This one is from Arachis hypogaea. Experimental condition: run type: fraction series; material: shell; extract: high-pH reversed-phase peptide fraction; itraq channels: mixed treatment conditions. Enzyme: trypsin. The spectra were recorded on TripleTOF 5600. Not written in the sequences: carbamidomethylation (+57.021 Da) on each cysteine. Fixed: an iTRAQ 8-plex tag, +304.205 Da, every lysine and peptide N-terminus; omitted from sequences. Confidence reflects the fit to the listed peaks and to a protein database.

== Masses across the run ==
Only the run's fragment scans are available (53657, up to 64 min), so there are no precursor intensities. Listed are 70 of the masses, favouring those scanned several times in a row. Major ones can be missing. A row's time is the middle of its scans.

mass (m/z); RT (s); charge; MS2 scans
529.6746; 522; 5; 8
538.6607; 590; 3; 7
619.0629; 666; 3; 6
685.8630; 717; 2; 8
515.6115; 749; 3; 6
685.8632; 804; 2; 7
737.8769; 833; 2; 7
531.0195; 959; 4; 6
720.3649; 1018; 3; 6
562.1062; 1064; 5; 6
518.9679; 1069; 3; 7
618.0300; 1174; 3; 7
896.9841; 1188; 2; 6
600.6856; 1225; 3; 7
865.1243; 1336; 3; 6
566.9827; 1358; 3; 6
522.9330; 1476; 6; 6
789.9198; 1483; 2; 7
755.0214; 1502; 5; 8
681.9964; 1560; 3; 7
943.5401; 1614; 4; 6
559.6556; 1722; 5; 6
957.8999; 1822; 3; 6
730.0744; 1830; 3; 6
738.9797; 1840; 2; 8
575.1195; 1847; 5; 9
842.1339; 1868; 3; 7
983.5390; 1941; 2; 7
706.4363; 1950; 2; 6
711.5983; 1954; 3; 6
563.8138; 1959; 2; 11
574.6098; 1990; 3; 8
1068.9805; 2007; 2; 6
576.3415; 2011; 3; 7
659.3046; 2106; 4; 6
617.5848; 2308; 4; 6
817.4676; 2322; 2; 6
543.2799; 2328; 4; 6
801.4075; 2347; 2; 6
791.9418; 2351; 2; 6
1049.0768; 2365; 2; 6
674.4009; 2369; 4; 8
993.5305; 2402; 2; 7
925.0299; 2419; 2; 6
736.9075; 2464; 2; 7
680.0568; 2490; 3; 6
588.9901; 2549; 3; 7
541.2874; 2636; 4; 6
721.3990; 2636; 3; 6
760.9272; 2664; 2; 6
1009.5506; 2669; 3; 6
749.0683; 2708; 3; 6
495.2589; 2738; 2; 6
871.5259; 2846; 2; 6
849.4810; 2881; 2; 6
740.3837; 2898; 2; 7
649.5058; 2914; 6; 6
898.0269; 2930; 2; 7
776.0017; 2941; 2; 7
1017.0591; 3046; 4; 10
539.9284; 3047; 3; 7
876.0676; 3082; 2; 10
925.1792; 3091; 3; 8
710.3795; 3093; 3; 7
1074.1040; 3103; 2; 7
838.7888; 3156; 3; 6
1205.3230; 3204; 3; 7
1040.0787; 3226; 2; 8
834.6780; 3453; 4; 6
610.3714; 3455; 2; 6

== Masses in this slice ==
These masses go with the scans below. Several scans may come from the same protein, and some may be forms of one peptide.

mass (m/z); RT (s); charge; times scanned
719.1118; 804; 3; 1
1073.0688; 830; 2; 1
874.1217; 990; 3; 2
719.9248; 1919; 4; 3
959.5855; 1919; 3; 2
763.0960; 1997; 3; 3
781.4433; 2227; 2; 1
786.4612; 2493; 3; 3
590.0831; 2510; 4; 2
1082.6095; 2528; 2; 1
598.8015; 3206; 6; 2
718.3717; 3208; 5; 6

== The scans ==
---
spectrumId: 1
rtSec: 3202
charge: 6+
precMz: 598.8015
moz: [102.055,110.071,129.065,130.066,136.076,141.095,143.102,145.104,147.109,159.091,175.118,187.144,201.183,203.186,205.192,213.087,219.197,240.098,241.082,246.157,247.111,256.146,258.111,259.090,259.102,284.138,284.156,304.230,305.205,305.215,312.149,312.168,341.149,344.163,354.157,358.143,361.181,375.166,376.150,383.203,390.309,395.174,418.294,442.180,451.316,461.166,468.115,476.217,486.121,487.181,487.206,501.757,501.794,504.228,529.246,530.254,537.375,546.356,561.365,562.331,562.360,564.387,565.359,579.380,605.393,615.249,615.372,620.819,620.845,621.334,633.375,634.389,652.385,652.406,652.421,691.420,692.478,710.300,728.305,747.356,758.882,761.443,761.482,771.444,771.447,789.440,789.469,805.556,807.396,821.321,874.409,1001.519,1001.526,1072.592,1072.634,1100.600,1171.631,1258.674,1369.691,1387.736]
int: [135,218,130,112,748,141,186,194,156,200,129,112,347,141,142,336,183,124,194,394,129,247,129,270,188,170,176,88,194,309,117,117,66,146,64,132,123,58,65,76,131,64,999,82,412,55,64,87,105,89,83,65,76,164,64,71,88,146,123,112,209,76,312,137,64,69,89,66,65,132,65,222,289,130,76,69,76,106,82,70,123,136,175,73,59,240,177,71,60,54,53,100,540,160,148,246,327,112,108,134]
Matched peaks: y1 +K at 451.316, y2 +Q at 579.380, y4 +LL at 805.556, b1 +I at 418.294, b2 +F at 565.359, b3 +S at 652.406, b4 +H at 789.469, b6 +PD at 1001.526, b7 +V at 1100.600, b8 +A at 1171.631, b9 +S at 1258.674, b10 +E at 1387.736, b11++ +E at 758.882, b12++ +P at 807.396, y2-H2O at 561.365, y2-NH3 at 562.360, b3-H2O at 634.389, b4-H2O at 771.447, b9-H2O++ at 620.845, b10-H2O at 1369.691, a1 at 390.309, a2 at 537.375, imm. E at 102.055, imm. H at 110.071, imm. Y at 136.076, imm. W at 159.091, tag ion at 305.215
Rank 1: IFSHPDVASEEPWYGIEQEYTLLQK
Assignment confidence: confident, 99%
Source protein: Glutamine synthetase (Ahy_A05g022752, A0A445D1F4)

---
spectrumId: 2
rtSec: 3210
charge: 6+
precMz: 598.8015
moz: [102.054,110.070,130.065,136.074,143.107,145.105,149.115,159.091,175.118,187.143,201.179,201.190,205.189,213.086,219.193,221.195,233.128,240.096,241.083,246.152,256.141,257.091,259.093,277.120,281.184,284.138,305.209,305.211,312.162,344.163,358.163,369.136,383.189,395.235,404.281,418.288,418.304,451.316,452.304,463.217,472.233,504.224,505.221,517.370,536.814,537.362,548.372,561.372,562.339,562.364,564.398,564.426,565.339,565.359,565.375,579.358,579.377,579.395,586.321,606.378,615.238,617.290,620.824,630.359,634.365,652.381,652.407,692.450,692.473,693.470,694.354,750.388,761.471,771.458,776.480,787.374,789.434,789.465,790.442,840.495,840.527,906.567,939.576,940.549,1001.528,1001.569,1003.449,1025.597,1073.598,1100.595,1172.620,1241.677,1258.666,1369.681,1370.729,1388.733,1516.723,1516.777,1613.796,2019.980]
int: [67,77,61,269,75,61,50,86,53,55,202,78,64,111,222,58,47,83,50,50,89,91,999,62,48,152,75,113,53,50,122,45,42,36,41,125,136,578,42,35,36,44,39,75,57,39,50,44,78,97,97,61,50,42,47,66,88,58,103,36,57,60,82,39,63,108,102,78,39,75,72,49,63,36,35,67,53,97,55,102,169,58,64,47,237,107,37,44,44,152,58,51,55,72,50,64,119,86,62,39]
Same precursor as scan 1 and at about the same time. The peaks in common include scan 1's b2, b3, b4, b6, b7, b9, y1 and y2.
Matched peaks: y1 +K at 451.316, y2 +Q at 579.377, y3 +L at 692.450, b1 +I at 418.304, b2 +F at 565.359, b3 +S at 652.407, b4 +H at 789.465, b4++ at 395.235, b6 +PD at 1001.528, b7 +V at 1100.595, b8++ +A at 586.321, b9 +S at 1258.666, b10++ +E at 694.354, b11 +E at 1516.777, b12 +P at 1613.796, b15 +WYG at 2019.980, y2-NH3 at 562.339, b4-H2O at 771.458, b9-H2O++ at 620.824, b10-H2O at 1369.681, a2 at 537.362, PDVA internal at 383.189, YGIE internal at 463.217, PWYG internal at 504.224, imm. E at 102.054, imm. H at 110.070, imm. Y at 136.074, imm. W at 159.091, tag ion at 305.211
Rank 1: IFSHPDVASEEPWYGIEQEYTLLQK
Assignment confidence: confident, 99%
Source protein: Glutamine synthetase (Ahy_A05g022752, A0A445D1F4)

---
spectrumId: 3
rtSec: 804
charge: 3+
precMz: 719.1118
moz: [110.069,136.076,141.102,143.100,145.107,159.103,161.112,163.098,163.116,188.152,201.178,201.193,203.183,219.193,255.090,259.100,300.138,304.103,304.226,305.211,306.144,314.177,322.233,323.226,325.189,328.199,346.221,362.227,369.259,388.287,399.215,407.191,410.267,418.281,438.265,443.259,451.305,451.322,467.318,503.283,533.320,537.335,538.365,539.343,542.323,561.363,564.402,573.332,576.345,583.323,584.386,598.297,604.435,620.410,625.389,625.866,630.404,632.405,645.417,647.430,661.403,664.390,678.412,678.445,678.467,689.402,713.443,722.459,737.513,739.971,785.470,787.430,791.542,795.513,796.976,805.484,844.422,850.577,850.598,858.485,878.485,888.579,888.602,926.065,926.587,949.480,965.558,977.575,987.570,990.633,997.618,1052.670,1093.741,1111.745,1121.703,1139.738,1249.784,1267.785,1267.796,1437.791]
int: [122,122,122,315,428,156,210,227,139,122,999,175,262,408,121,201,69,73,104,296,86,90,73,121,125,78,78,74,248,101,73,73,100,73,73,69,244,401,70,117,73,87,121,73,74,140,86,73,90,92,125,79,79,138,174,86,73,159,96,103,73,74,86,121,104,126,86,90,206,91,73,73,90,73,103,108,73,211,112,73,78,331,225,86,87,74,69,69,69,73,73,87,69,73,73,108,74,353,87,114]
Matched peaks: y1 +K at 451.322, y2 +I at 564.402, y3 +N at 678.445, y4 +L at 791.542, y5 +P at 888.579, b1 +K at 737.513, b1++ at 369.259, b2 +I at 850.598, b5 +TTS at 1139.738, b6 +Q at 1267.785, b3-H2O++ at 467.318, b5-H2O at 1121.703, b5-H2O++ at 561.363, b6-H2O at 1249.784, b6-H2O++ at 625.389, precursor-NH3+++ at 713.443, tag ion at 305.211
Rank 1: KITTSQPLNIK
Assignment confidence: confident, 99%
Source protein: Auxin-repressed protein (Ahy_A03g011537, A0A445DR17)

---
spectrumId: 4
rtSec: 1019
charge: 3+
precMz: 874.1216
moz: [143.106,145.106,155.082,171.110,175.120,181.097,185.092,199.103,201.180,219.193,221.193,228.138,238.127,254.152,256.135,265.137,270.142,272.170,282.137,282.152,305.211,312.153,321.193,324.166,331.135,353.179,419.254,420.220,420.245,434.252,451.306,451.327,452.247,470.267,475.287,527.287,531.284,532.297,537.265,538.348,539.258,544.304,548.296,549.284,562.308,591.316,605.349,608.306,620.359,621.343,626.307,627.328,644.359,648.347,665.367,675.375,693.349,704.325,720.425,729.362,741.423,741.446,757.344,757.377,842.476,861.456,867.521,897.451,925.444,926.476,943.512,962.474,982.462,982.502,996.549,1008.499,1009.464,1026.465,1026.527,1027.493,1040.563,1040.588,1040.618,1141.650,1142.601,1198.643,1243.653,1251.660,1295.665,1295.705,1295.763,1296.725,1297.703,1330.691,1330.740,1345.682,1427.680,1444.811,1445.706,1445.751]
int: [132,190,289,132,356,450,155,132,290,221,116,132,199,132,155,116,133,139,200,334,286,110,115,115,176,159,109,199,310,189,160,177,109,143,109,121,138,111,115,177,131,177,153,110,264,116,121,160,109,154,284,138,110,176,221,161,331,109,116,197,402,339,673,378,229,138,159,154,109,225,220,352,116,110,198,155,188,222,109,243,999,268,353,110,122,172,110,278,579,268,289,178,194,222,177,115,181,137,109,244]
Matched peaks: y1 +R at 175.120, y2 +P at 272.170, y5 +SAT at 531.284, y6 +L at 644.359, y7 +P at 741.423, y8 +T at 842.476, y9 +T at 943.512, y10 +P at 1040.563, y12 +GT at 1198.643, y13 +P at 1295.705, y13++ at 648.347, b3 +SM[+15.9949]S at 626.307, b4 +M at 757.344, b6 +PA at 925.444, b7 +T at 1026.465, y9-NH3 at 926.476, y11-H2O++ at 562.308, y12-NH3++ at 591.316, b3-H2O at 608.306, b4-CH4SO at 693.349, PAT internal at 270.142, PGTP internal at 353.179, tag ion at 305.211
Rank 1: SM[+15.9949]SMPATPTTPGTPTTPLSATPR
Assignment confidence: confident, 98%
Source protein: Auxin-repressed protein (Ahy_A03g011537, A0A445DR17)

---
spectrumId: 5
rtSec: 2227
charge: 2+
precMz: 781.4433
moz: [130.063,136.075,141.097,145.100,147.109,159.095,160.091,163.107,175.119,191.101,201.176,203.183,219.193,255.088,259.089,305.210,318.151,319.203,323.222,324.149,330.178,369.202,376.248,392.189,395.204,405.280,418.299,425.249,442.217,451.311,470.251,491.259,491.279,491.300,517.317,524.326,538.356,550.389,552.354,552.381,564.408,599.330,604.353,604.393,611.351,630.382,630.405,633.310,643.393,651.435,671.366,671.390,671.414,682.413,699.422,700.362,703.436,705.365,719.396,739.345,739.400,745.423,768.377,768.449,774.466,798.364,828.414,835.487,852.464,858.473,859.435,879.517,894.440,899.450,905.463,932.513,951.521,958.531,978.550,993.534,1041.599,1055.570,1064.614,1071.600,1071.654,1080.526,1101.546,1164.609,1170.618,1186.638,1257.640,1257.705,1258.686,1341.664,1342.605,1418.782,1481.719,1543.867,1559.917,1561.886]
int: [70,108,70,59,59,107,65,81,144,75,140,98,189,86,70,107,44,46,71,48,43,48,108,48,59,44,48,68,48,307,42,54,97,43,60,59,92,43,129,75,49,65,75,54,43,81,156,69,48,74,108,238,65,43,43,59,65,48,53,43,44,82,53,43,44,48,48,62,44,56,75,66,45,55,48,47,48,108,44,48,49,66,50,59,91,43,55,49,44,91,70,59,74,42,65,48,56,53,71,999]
Matched peaks: y1 +R at 175.119, y5 at 517.317, y6 +L at 630.382, y7 +N[+0.9840] at 745.423, y9 +VN at 958.531, y10 +L at 1071.600, y11 +D at 1186.638, b1 +A at 376.248, b2 +D at 491.279, b3 +L at 604.353, b4 +V at 703.436, b6 +NN[+0.9840] at 932.513, precursor at 1561.886, tag ion at 305.210
Rank 1: ADLVNN[+0.9840]LGTIAR
Assignment confidence: likely, 75%
Source protein: Histidine kinase/HSP90-like ATPase domain-containing protein (Ahy_A07g031110, A0A445C2X2), if the peptide is right

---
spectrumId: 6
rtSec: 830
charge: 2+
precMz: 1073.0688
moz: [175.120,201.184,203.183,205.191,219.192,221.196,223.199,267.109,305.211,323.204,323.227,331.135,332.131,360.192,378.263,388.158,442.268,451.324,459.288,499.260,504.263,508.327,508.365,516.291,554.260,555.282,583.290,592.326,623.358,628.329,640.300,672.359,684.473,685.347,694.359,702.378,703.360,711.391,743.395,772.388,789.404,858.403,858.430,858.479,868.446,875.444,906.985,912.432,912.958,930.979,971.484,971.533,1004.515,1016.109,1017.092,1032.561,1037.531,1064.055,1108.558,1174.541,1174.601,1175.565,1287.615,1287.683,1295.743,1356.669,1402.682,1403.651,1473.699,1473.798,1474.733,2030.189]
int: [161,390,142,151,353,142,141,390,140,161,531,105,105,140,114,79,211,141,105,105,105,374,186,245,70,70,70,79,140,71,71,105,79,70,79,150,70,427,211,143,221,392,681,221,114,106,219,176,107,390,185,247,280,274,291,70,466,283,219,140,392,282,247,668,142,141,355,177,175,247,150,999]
Matched peaks: y1 +R at 175.120, y3 +AN at 360.192, y5 +GV at 516.291, y6 +W at 702.378, y7 +S at 789.404, y9 +TF at 1037.531, y11 +IH at 1287.683, y12 +D at 1402.682, y13 +A at 1473.699, b1 +H at 442.268, b3 +ET at 672.359, b4 +A at 743.395, b5 +D at 858.430, b7 +IH at 1108.558, b9 +TF at 1356.669, y5-NH3 at 499.260, y6-NH3 at 685.347, y7-NH3 at 772.388, precursor-H2O++ at 1064.055, tag ion at 305.211
Rank 1: HETADIHTFSWGVANR
Assignment confidence: confident, 99%
Source protein: Glutamine synthetase (Ahy_A05g022752, A0A445D1F4)

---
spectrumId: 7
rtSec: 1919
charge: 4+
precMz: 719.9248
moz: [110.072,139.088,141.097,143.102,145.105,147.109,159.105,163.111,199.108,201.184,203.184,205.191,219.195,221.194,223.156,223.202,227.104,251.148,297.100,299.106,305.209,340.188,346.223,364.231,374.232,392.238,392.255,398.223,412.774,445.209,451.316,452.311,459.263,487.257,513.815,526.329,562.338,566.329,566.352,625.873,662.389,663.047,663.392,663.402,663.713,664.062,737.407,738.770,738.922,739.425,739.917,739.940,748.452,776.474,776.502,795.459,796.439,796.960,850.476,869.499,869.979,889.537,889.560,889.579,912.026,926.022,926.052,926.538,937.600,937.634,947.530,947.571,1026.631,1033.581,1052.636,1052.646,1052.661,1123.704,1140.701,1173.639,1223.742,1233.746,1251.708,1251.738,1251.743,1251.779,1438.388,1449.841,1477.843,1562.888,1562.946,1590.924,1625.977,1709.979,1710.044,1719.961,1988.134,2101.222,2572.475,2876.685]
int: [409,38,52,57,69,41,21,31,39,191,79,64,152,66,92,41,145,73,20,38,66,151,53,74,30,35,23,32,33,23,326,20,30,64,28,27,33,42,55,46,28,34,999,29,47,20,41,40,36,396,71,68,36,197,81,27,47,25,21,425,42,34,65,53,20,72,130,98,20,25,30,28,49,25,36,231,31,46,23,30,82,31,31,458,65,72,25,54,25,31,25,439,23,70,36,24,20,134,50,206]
Matched peaks: y1 +K at 451.316, y2 +D at 566.352, y3 +P at 663.402, y4 +I at 776.474, y5 +I at 889.560, y6 +H at 1026.631, y6++ at 513.815, y11 at 1625.977, b1 +S at 392.238, b2++ +K at 412.774, b3 +L at 937.634, b4 +D at 1052.661, b5 +A at 1123.704, b6 +Q at 1251.743, b8 +PE at 1477.843, b8++ at 739.425, b9 +L at 1590.924, b10++ +F at 869.499, b11++ +I at 926.052, b12 +H at 1988.134, b12+++ at 663.392, b13 +I at 2101.222, b14+++ +I at 738.770, b6-H2O at 1233.746, b10-H2O at 1719.961, a8 at 1449.841, precursor at 2876.685, IH-CO internal at 223.156, IH internal at 251.148, PEL internal at 340.188, IHI internal at 364.231, PELF internal at 487.257, imm. H at 110.072
Rank 1: SKLDAQPELFIHIIPDK
Assignment confidence: confident, 99%
Source protein: a variant or close relative of Histidine kinase/HSP90-like ATPase domain-containing protein (Ahy_A07g031110, A0A445C2X2)

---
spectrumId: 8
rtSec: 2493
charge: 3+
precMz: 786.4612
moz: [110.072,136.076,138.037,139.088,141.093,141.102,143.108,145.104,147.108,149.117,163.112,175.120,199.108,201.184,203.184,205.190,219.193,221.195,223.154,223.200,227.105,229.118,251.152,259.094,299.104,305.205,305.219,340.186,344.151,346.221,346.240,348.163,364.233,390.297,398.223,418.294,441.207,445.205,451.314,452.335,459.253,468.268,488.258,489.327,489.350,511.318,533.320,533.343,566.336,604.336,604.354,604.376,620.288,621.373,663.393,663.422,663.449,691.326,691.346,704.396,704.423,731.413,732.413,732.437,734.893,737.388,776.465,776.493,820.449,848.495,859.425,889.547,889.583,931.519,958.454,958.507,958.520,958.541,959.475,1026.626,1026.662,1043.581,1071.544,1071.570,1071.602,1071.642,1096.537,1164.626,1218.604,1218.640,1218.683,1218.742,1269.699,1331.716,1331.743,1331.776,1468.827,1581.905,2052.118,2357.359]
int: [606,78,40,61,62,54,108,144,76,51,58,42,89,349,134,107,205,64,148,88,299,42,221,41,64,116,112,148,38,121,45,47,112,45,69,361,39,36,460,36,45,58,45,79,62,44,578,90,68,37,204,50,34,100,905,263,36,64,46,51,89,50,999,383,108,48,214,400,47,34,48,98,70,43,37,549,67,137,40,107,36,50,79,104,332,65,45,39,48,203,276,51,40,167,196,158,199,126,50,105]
Against scan 7, this peptide measures about 519.31 Da lighter. Shared peaks include scan 7's y1, y3 and y6. Shifted by that mass: that scan's b8 to 958.520 (b6 here), b9 to 1071.602 (b7 here), b12 to 1468.827 (b10 here), b13 to 1581.905 (b11 here).
Matched peaks: y1 +K at 451.314, y2 +D at 566.336, y3 +P at 663.393, y4 +I at 776.493, y5 +I at 889.583, y6 +H at 1026.626, b1 +L at 418.294, b2 +D at 533.320, b3 +A at 604.354, b4 +Q at 732.413, b6 +PE at 958.520, b7 +L at 1071.602, b8 +F at 1218.683, b9 +I at 1331.743, b10 +H at 1468.827, b11 +I at 1581.905, a1 at 390.297, a4 at 704.423, precursor at 2357.359, PEL internal at 340.186, IHI internal at 364.233, imm. H at 110.072
Rank 1: LDAQPELFIHIIPDK
Assignment confidence: confident, 99%
Source protein: a variant or close relative of Histidine kinase/HSP90-like ATPase domain-containing protein (Ahy_A07g031110, A0A445C2X2)

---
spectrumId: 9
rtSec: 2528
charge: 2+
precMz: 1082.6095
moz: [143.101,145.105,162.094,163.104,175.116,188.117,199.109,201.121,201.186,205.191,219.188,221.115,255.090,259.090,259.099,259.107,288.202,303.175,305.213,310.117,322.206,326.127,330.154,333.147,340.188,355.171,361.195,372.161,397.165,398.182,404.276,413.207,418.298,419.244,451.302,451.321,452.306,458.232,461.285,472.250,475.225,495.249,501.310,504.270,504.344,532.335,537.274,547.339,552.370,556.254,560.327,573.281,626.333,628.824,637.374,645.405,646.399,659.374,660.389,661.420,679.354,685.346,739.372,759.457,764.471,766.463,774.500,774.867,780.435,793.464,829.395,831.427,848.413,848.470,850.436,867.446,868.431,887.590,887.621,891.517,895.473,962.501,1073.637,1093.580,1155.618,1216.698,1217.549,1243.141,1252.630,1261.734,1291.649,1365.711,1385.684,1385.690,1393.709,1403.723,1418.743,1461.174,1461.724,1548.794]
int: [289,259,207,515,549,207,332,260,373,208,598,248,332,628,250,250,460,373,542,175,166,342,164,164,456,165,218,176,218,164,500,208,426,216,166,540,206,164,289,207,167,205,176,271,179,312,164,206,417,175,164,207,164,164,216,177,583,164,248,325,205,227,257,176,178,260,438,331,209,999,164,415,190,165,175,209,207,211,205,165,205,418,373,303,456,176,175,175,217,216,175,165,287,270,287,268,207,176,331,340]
Matched peaks: -
Rank 1: not identified

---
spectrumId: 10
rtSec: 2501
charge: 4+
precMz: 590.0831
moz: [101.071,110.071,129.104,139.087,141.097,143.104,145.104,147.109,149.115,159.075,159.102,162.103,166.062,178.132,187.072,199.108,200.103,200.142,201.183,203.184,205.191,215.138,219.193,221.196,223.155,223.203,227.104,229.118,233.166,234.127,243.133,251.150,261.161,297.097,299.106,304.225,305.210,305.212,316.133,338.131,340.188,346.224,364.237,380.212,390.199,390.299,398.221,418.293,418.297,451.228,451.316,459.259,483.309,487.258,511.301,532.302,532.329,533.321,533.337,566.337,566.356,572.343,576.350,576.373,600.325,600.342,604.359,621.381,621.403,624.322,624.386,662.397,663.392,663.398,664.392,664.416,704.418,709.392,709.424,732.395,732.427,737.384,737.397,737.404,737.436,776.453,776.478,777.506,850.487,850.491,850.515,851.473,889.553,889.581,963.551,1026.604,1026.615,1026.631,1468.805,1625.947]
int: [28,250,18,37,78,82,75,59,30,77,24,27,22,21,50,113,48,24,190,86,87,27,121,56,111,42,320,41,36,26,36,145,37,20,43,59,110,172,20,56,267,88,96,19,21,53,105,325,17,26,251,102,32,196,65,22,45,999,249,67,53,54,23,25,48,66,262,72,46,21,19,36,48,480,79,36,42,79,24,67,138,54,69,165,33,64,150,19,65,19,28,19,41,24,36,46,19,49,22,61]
The same neutral mass as scan 8, in a different charge state and at about the same time. The peaks in common include scan 8's b3, b4, b10, y1, y2, y3, y4 and y6.
Matched peaks: y1 +K at 451.316, y2 +D at 566.337, y3 +P at 663.398, y4 +I at 776.478, y5 +I at 889.553, y6 +H at 1026.631, y11 at 1625.947, b1 +L at 418.297, b2 +D at 533.321, b3 +A at 604.359, b4 +Q at 732.427, b10 at 1468.805, a1 at 390.299, a3 at 576.373, a4 at 704.418, PEL internal at 340.188, ELF internal at 390.199, LFIH internal at 511.301, PELFIH internal at 737.397, imm. Q at 101.071, imm. H at 110.071, tag ion at 305.212
Rank 1: LDAQPELFIHIIPDK
Assignment confidence: confident, 99%
Source protein: a variant or close relative of Histidine kinase/HSP90-like ATPase domain-containing protein (Ahy_A07g031110, A0A445C2X2)

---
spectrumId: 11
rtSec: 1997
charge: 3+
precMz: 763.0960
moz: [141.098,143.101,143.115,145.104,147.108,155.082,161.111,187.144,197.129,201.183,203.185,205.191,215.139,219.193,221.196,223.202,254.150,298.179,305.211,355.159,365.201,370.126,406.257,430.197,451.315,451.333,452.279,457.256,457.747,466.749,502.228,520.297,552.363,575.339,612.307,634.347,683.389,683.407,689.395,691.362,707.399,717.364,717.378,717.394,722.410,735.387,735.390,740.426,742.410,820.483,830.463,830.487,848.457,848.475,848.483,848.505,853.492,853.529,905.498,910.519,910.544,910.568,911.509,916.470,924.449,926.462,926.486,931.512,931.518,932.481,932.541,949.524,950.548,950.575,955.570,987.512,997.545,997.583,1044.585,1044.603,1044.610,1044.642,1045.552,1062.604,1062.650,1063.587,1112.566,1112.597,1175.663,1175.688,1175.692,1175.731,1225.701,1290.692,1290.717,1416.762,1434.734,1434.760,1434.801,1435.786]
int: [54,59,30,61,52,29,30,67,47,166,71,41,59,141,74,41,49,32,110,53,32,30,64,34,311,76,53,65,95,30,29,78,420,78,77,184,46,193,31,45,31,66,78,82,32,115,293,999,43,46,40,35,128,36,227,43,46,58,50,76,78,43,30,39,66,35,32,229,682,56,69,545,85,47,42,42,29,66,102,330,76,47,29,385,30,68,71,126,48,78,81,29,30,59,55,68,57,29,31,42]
Matched peaks: y1 +K at 451.315, y2 +T at 552.363, y3 +M at 683.407, y4 +G at 740.426, y6 +GI at 910.544, y7 +S at 997.583, y8 +D at 1112.597, b1 +T at 406.257, b2 +N at 520.297, b3 +N at 634.347, b4 +T at 735.390, b5 +L at 848.475, b6 +T at 949.524, b7 +I at 1062.604, b8 +I at 1175.692, b9 +D at 1290.717, b11 +SG at 1434.760, y4-H2O at 722.410, b4-H2O at 717.378, b5-H2O at 830.463, b6-H2O at 931.518, b6-NH3 at 932.481, b7-H2O at 1044.603, b11-H2O at 1416.762, a4 at 707.399, a5 at 820.483, TL-CO internal at 187.144, TL-H2O internal at 197.129, TL internal at 215.139, tag ion at 305.211
Rank 1: TNNTLTIIDSGIGMTK
Assignment confidence: confident, 99%
Source protein: Histidine kinase/HSP90-like ATPase domain-containing protein (Ahy_A07g031110, A0A445C2X2)

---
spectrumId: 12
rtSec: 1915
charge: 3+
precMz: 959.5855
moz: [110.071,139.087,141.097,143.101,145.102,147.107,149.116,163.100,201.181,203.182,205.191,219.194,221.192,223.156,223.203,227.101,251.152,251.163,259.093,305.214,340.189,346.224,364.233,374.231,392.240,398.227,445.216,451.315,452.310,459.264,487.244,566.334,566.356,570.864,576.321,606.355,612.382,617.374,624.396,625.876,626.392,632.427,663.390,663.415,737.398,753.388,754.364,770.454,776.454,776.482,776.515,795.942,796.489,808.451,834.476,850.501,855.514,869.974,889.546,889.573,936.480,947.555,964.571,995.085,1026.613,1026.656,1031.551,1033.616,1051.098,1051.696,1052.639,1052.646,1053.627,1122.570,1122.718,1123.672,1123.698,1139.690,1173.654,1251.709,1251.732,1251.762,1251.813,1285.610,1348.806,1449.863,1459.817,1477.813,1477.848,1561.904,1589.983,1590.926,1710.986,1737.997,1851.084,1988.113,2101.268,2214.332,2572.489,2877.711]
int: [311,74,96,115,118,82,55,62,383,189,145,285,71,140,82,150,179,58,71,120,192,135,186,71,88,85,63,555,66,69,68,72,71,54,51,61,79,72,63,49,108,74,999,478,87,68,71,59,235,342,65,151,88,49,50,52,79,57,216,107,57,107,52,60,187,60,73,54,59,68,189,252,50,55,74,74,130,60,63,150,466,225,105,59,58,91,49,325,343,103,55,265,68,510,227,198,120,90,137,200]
Same neutral mass as scan 7, at another charge and at about the same time. The peaks in common include scan 7's b9, b12, y1, y2, y3, y4, y5 and y6.
Matched peaks: y1 +K at 451.315, y2 +D at 566.356, y3 +P at 663.390, y4 +I at 776.482, y5 +I at 889.573, y6 +H at 1026.613, y7 +I at 1139.690, b1 +S at 392.240, b4 +KLD at 1052.646, b5 +A at 1123.698, b6 +Q at 1251.762, b6++ at 626.392, b7 +P at 1348.806, b8 +E at 1477.848, b9 +L at 1590.926, b10 +F at 1737.997, b11 +I at 1851.084, b12 +H at 1988.113, b13 +I at 2101.268, b13++ at 1051.098, b14 +I at 2214.332, b6-H2O++ at 617.374, b8-H2O at 1459.817, PEL internal at 340.189, IHI internal at 364.233, PELFIH internal at 737.398, imm. H at 110.071, tag ion at 305.214
Rank 1: SKLDAQPELFIHIIPDK
Assignment confidence: confident, 99%
Source protein: a variant or close relative of Histidine kinase/HSP90-like ATPase domain-containing protein (Ahy_A07g031110, A0A445C2X2)

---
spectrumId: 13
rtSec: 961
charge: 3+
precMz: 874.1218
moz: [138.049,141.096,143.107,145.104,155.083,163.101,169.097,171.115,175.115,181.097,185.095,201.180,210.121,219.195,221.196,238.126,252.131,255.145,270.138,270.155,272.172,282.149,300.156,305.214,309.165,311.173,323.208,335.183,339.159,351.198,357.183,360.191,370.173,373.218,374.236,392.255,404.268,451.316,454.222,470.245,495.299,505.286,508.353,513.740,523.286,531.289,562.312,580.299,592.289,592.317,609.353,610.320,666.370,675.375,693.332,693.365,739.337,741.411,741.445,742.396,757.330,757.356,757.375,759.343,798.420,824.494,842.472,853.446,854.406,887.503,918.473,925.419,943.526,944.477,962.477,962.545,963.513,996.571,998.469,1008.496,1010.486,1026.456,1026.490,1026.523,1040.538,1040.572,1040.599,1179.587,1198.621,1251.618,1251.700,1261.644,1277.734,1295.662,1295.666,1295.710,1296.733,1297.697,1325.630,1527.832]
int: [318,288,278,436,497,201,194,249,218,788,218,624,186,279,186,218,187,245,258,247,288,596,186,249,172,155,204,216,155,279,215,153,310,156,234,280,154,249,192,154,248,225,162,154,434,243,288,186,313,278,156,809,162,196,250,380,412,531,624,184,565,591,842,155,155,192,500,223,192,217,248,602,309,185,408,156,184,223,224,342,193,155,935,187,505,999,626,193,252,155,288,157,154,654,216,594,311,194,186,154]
The same precursor as scan 4. A modification may sit on another residue here, which would move the fragments between the two sites. Shared peaks include scan 4's y2, y5, y7, y8, y9, y10, y12 and y13.
Matched peaks: y2 +PR at 272.172, y3 +T at 373.218, y5 +SA at 531.289, y7 +PL at 741.411, y8 +T at 842.472, y9 +T at 943.526, y10 +P at 1040.572, y12 +GT at 1198.621, y13 +P at 1295.710, b2 +SM at 523.286, b3 +S at 610.320, b4 +M[+15.9949] at 757.356, b5 +P at 854.406, b7 +AT at 1026.490, b10 +PTT at 1325.630, y2-NH3 at 255.145, y11-H2O++ at 562.312, y21-H2O++ at 1040.538, b3-H2O at 592.317, b4-H2O at 739.337, b7-H2O at 1008.496, b10-CH4SO at 1261.644, a2 at 495.299, TPT internal at 300.156, tag ion at 305.214
Rank 1: SMSM[+15.9949]PATPTTPGTPTTPLSATPR
Assignment confidence: confident, 99%
Source protein: Auxin-repressed protein (Ahy_A03g011537, A0A445DR17)

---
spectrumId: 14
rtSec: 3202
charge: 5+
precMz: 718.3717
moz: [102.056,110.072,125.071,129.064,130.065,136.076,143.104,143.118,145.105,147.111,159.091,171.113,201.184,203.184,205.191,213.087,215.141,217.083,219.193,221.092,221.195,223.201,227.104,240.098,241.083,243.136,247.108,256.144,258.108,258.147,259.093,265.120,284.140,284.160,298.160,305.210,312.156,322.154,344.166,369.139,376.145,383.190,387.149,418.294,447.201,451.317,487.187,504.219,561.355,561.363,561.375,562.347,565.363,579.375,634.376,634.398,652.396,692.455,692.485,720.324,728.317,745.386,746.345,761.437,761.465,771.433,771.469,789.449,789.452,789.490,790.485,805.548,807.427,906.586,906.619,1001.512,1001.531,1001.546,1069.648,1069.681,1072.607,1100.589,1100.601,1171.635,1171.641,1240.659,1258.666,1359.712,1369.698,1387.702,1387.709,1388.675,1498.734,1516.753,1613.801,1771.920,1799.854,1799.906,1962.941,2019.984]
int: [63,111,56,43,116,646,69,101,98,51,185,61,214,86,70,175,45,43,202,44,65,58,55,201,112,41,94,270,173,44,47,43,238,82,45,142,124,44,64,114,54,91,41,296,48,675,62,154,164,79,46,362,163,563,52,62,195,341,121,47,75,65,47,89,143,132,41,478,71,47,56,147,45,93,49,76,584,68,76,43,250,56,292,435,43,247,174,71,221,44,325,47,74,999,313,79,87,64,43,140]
Same neutral mass as scan 1, in a different charge state and at about the same time. Recurring here: that scan's b6, b7, b8, b9, b10, y1, y2 and y4.
Matched peaks: y1 +K at 451.317, y2 +Q at 579.375, y3 +L at 692.455, y4 +L at 805.548, y5 +T at 906.586, y6 +Y at 1069.648, b1 +I at 418.294, b2 +F at 565.363, b3 +S at 652.396, b4 +H at 789.452, b6 +PD at 1001.531, b7 +V at 1100.601, b8 +A at 1171.641, b9 +S at 1258.666, b10 +E at 1387.709, b11 +E at 1516.753, b12 +P at 1613.801, b13 +W at 1799.906, b14 +Y at 1962.941, b15 +G at 2019.984, y2-H2O at 561.363, y2-NH3 at 562.347, y12-NH3 at 1771.920, b3-H2O at 634.376, b4-H2O at 771.433, b9-H2O at 1240.659, b10-H2O at 1369.698, b11-H2O at 1498.734, a7 at 1072.607, a10 at 1359.712, VA-CO internal at 143.118, VA internal at 171.113, PD internal at 213.087, SE internal at 217.083, YG internal at 221.092, EQ-H2O internal at 240.098, EE-H2O internal at 241.083, PW-CO internal at 256.144, EQ internal at 258.108, EE internal at 259.093, PW internal at 284.140, PDV internal at 312.156, EQE-H2O internal at 369.139, PDVA internal at 383.190, EQE internal at 387.149, PWY internal at 447.201, PWYG internal at 504.219, PWYGIE internal at 746.345, imm. E at 102.056, imm. H at 110.072, imm. Y at 136.076, imm. W at 159.091, tag ion at 305.210
Rank 1: IFSHPDVASEEPWYGIEQEYTLLQK
Assignment confidence: confident, 99%
Source protein: Glutamine synthetase (Ahy_A05g022752, A0A445D1F4)

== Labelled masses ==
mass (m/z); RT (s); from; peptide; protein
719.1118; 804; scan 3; KITTSQPLNIK; Auxin-repressed protein (A0A445DR17)
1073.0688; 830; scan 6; HETADIHTFSWGVANR; Glutamine synthetase (A0A445D1F4)
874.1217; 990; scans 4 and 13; SMSM[+15.9949]PATPTTPGTPTTPLSATPR; Auxin-repressed protein (A0A445DR17)
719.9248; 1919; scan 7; SKLDAQPELFIHIIPDK; a variant or close relative of Histidine kinase/HSP90-like ATPase domain-containing protein (A0A445C2X2)
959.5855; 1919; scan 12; SKLDAQPELFIHIIPDK; a variant or close relative of Histidine kinase/HSP90-like ATPase domain-containing protein (A0A445C2X2)
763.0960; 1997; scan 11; TNNTLTIIDSGIGMTK; Histidine kinase/HSP90-like ATPase domain-containing protein (A0A445C2X2)
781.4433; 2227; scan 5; ADLVNN[+0.9840]LGTIAR (uncertain); Histidine kinase/HSP90-like ATPase domain-containing protein (A0A445C2X2), if the peptide is right
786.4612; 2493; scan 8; LDAQPELFIHIIPDK; a variant or close relative of Histidine kinase/HSP90-like ATPase domain-containing protein (A0A445C2X2)
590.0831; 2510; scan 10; LDAQPELFIHIIPDK; a variant or close relative of Histidine kinase/HSP90-like ATPase domain-containing protein (A0A445C2X2)
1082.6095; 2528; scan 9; no label; -
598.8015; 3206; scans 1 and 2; IFSHPDVASEEPWYGIEQEYTLLQK; Glutamine synthetase (A0A445D1F4)
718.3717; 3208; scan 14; IFSHPDVASEEPWYGIEQEYTLLQK; Glutamine synthetase (A0A445D1F4)

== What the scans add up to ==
- Scans 1, 2, 6 and 14: 2 peptides of Glutamine synthetase (Ahy_A05g022752, A0A445D1F4). These scans cover residues 114-138 and 297-312 of its 357 residues.
- Scans 3, 4 and 13: 2 peptides of Auxin-repressed protein (Ahy_A03g011537, A0A445DR17). These scans cover residues 26-36 and 49-71 of its 121 residues.
- Scans 7, 8, 10, 11 and 12: 3 peptides of Histidine kinase/HSP90-like ATPase domain-containing protein (Ahy_A07g031110, A0A445C2X2) or of its close relatives. Scan 5 may belong here too.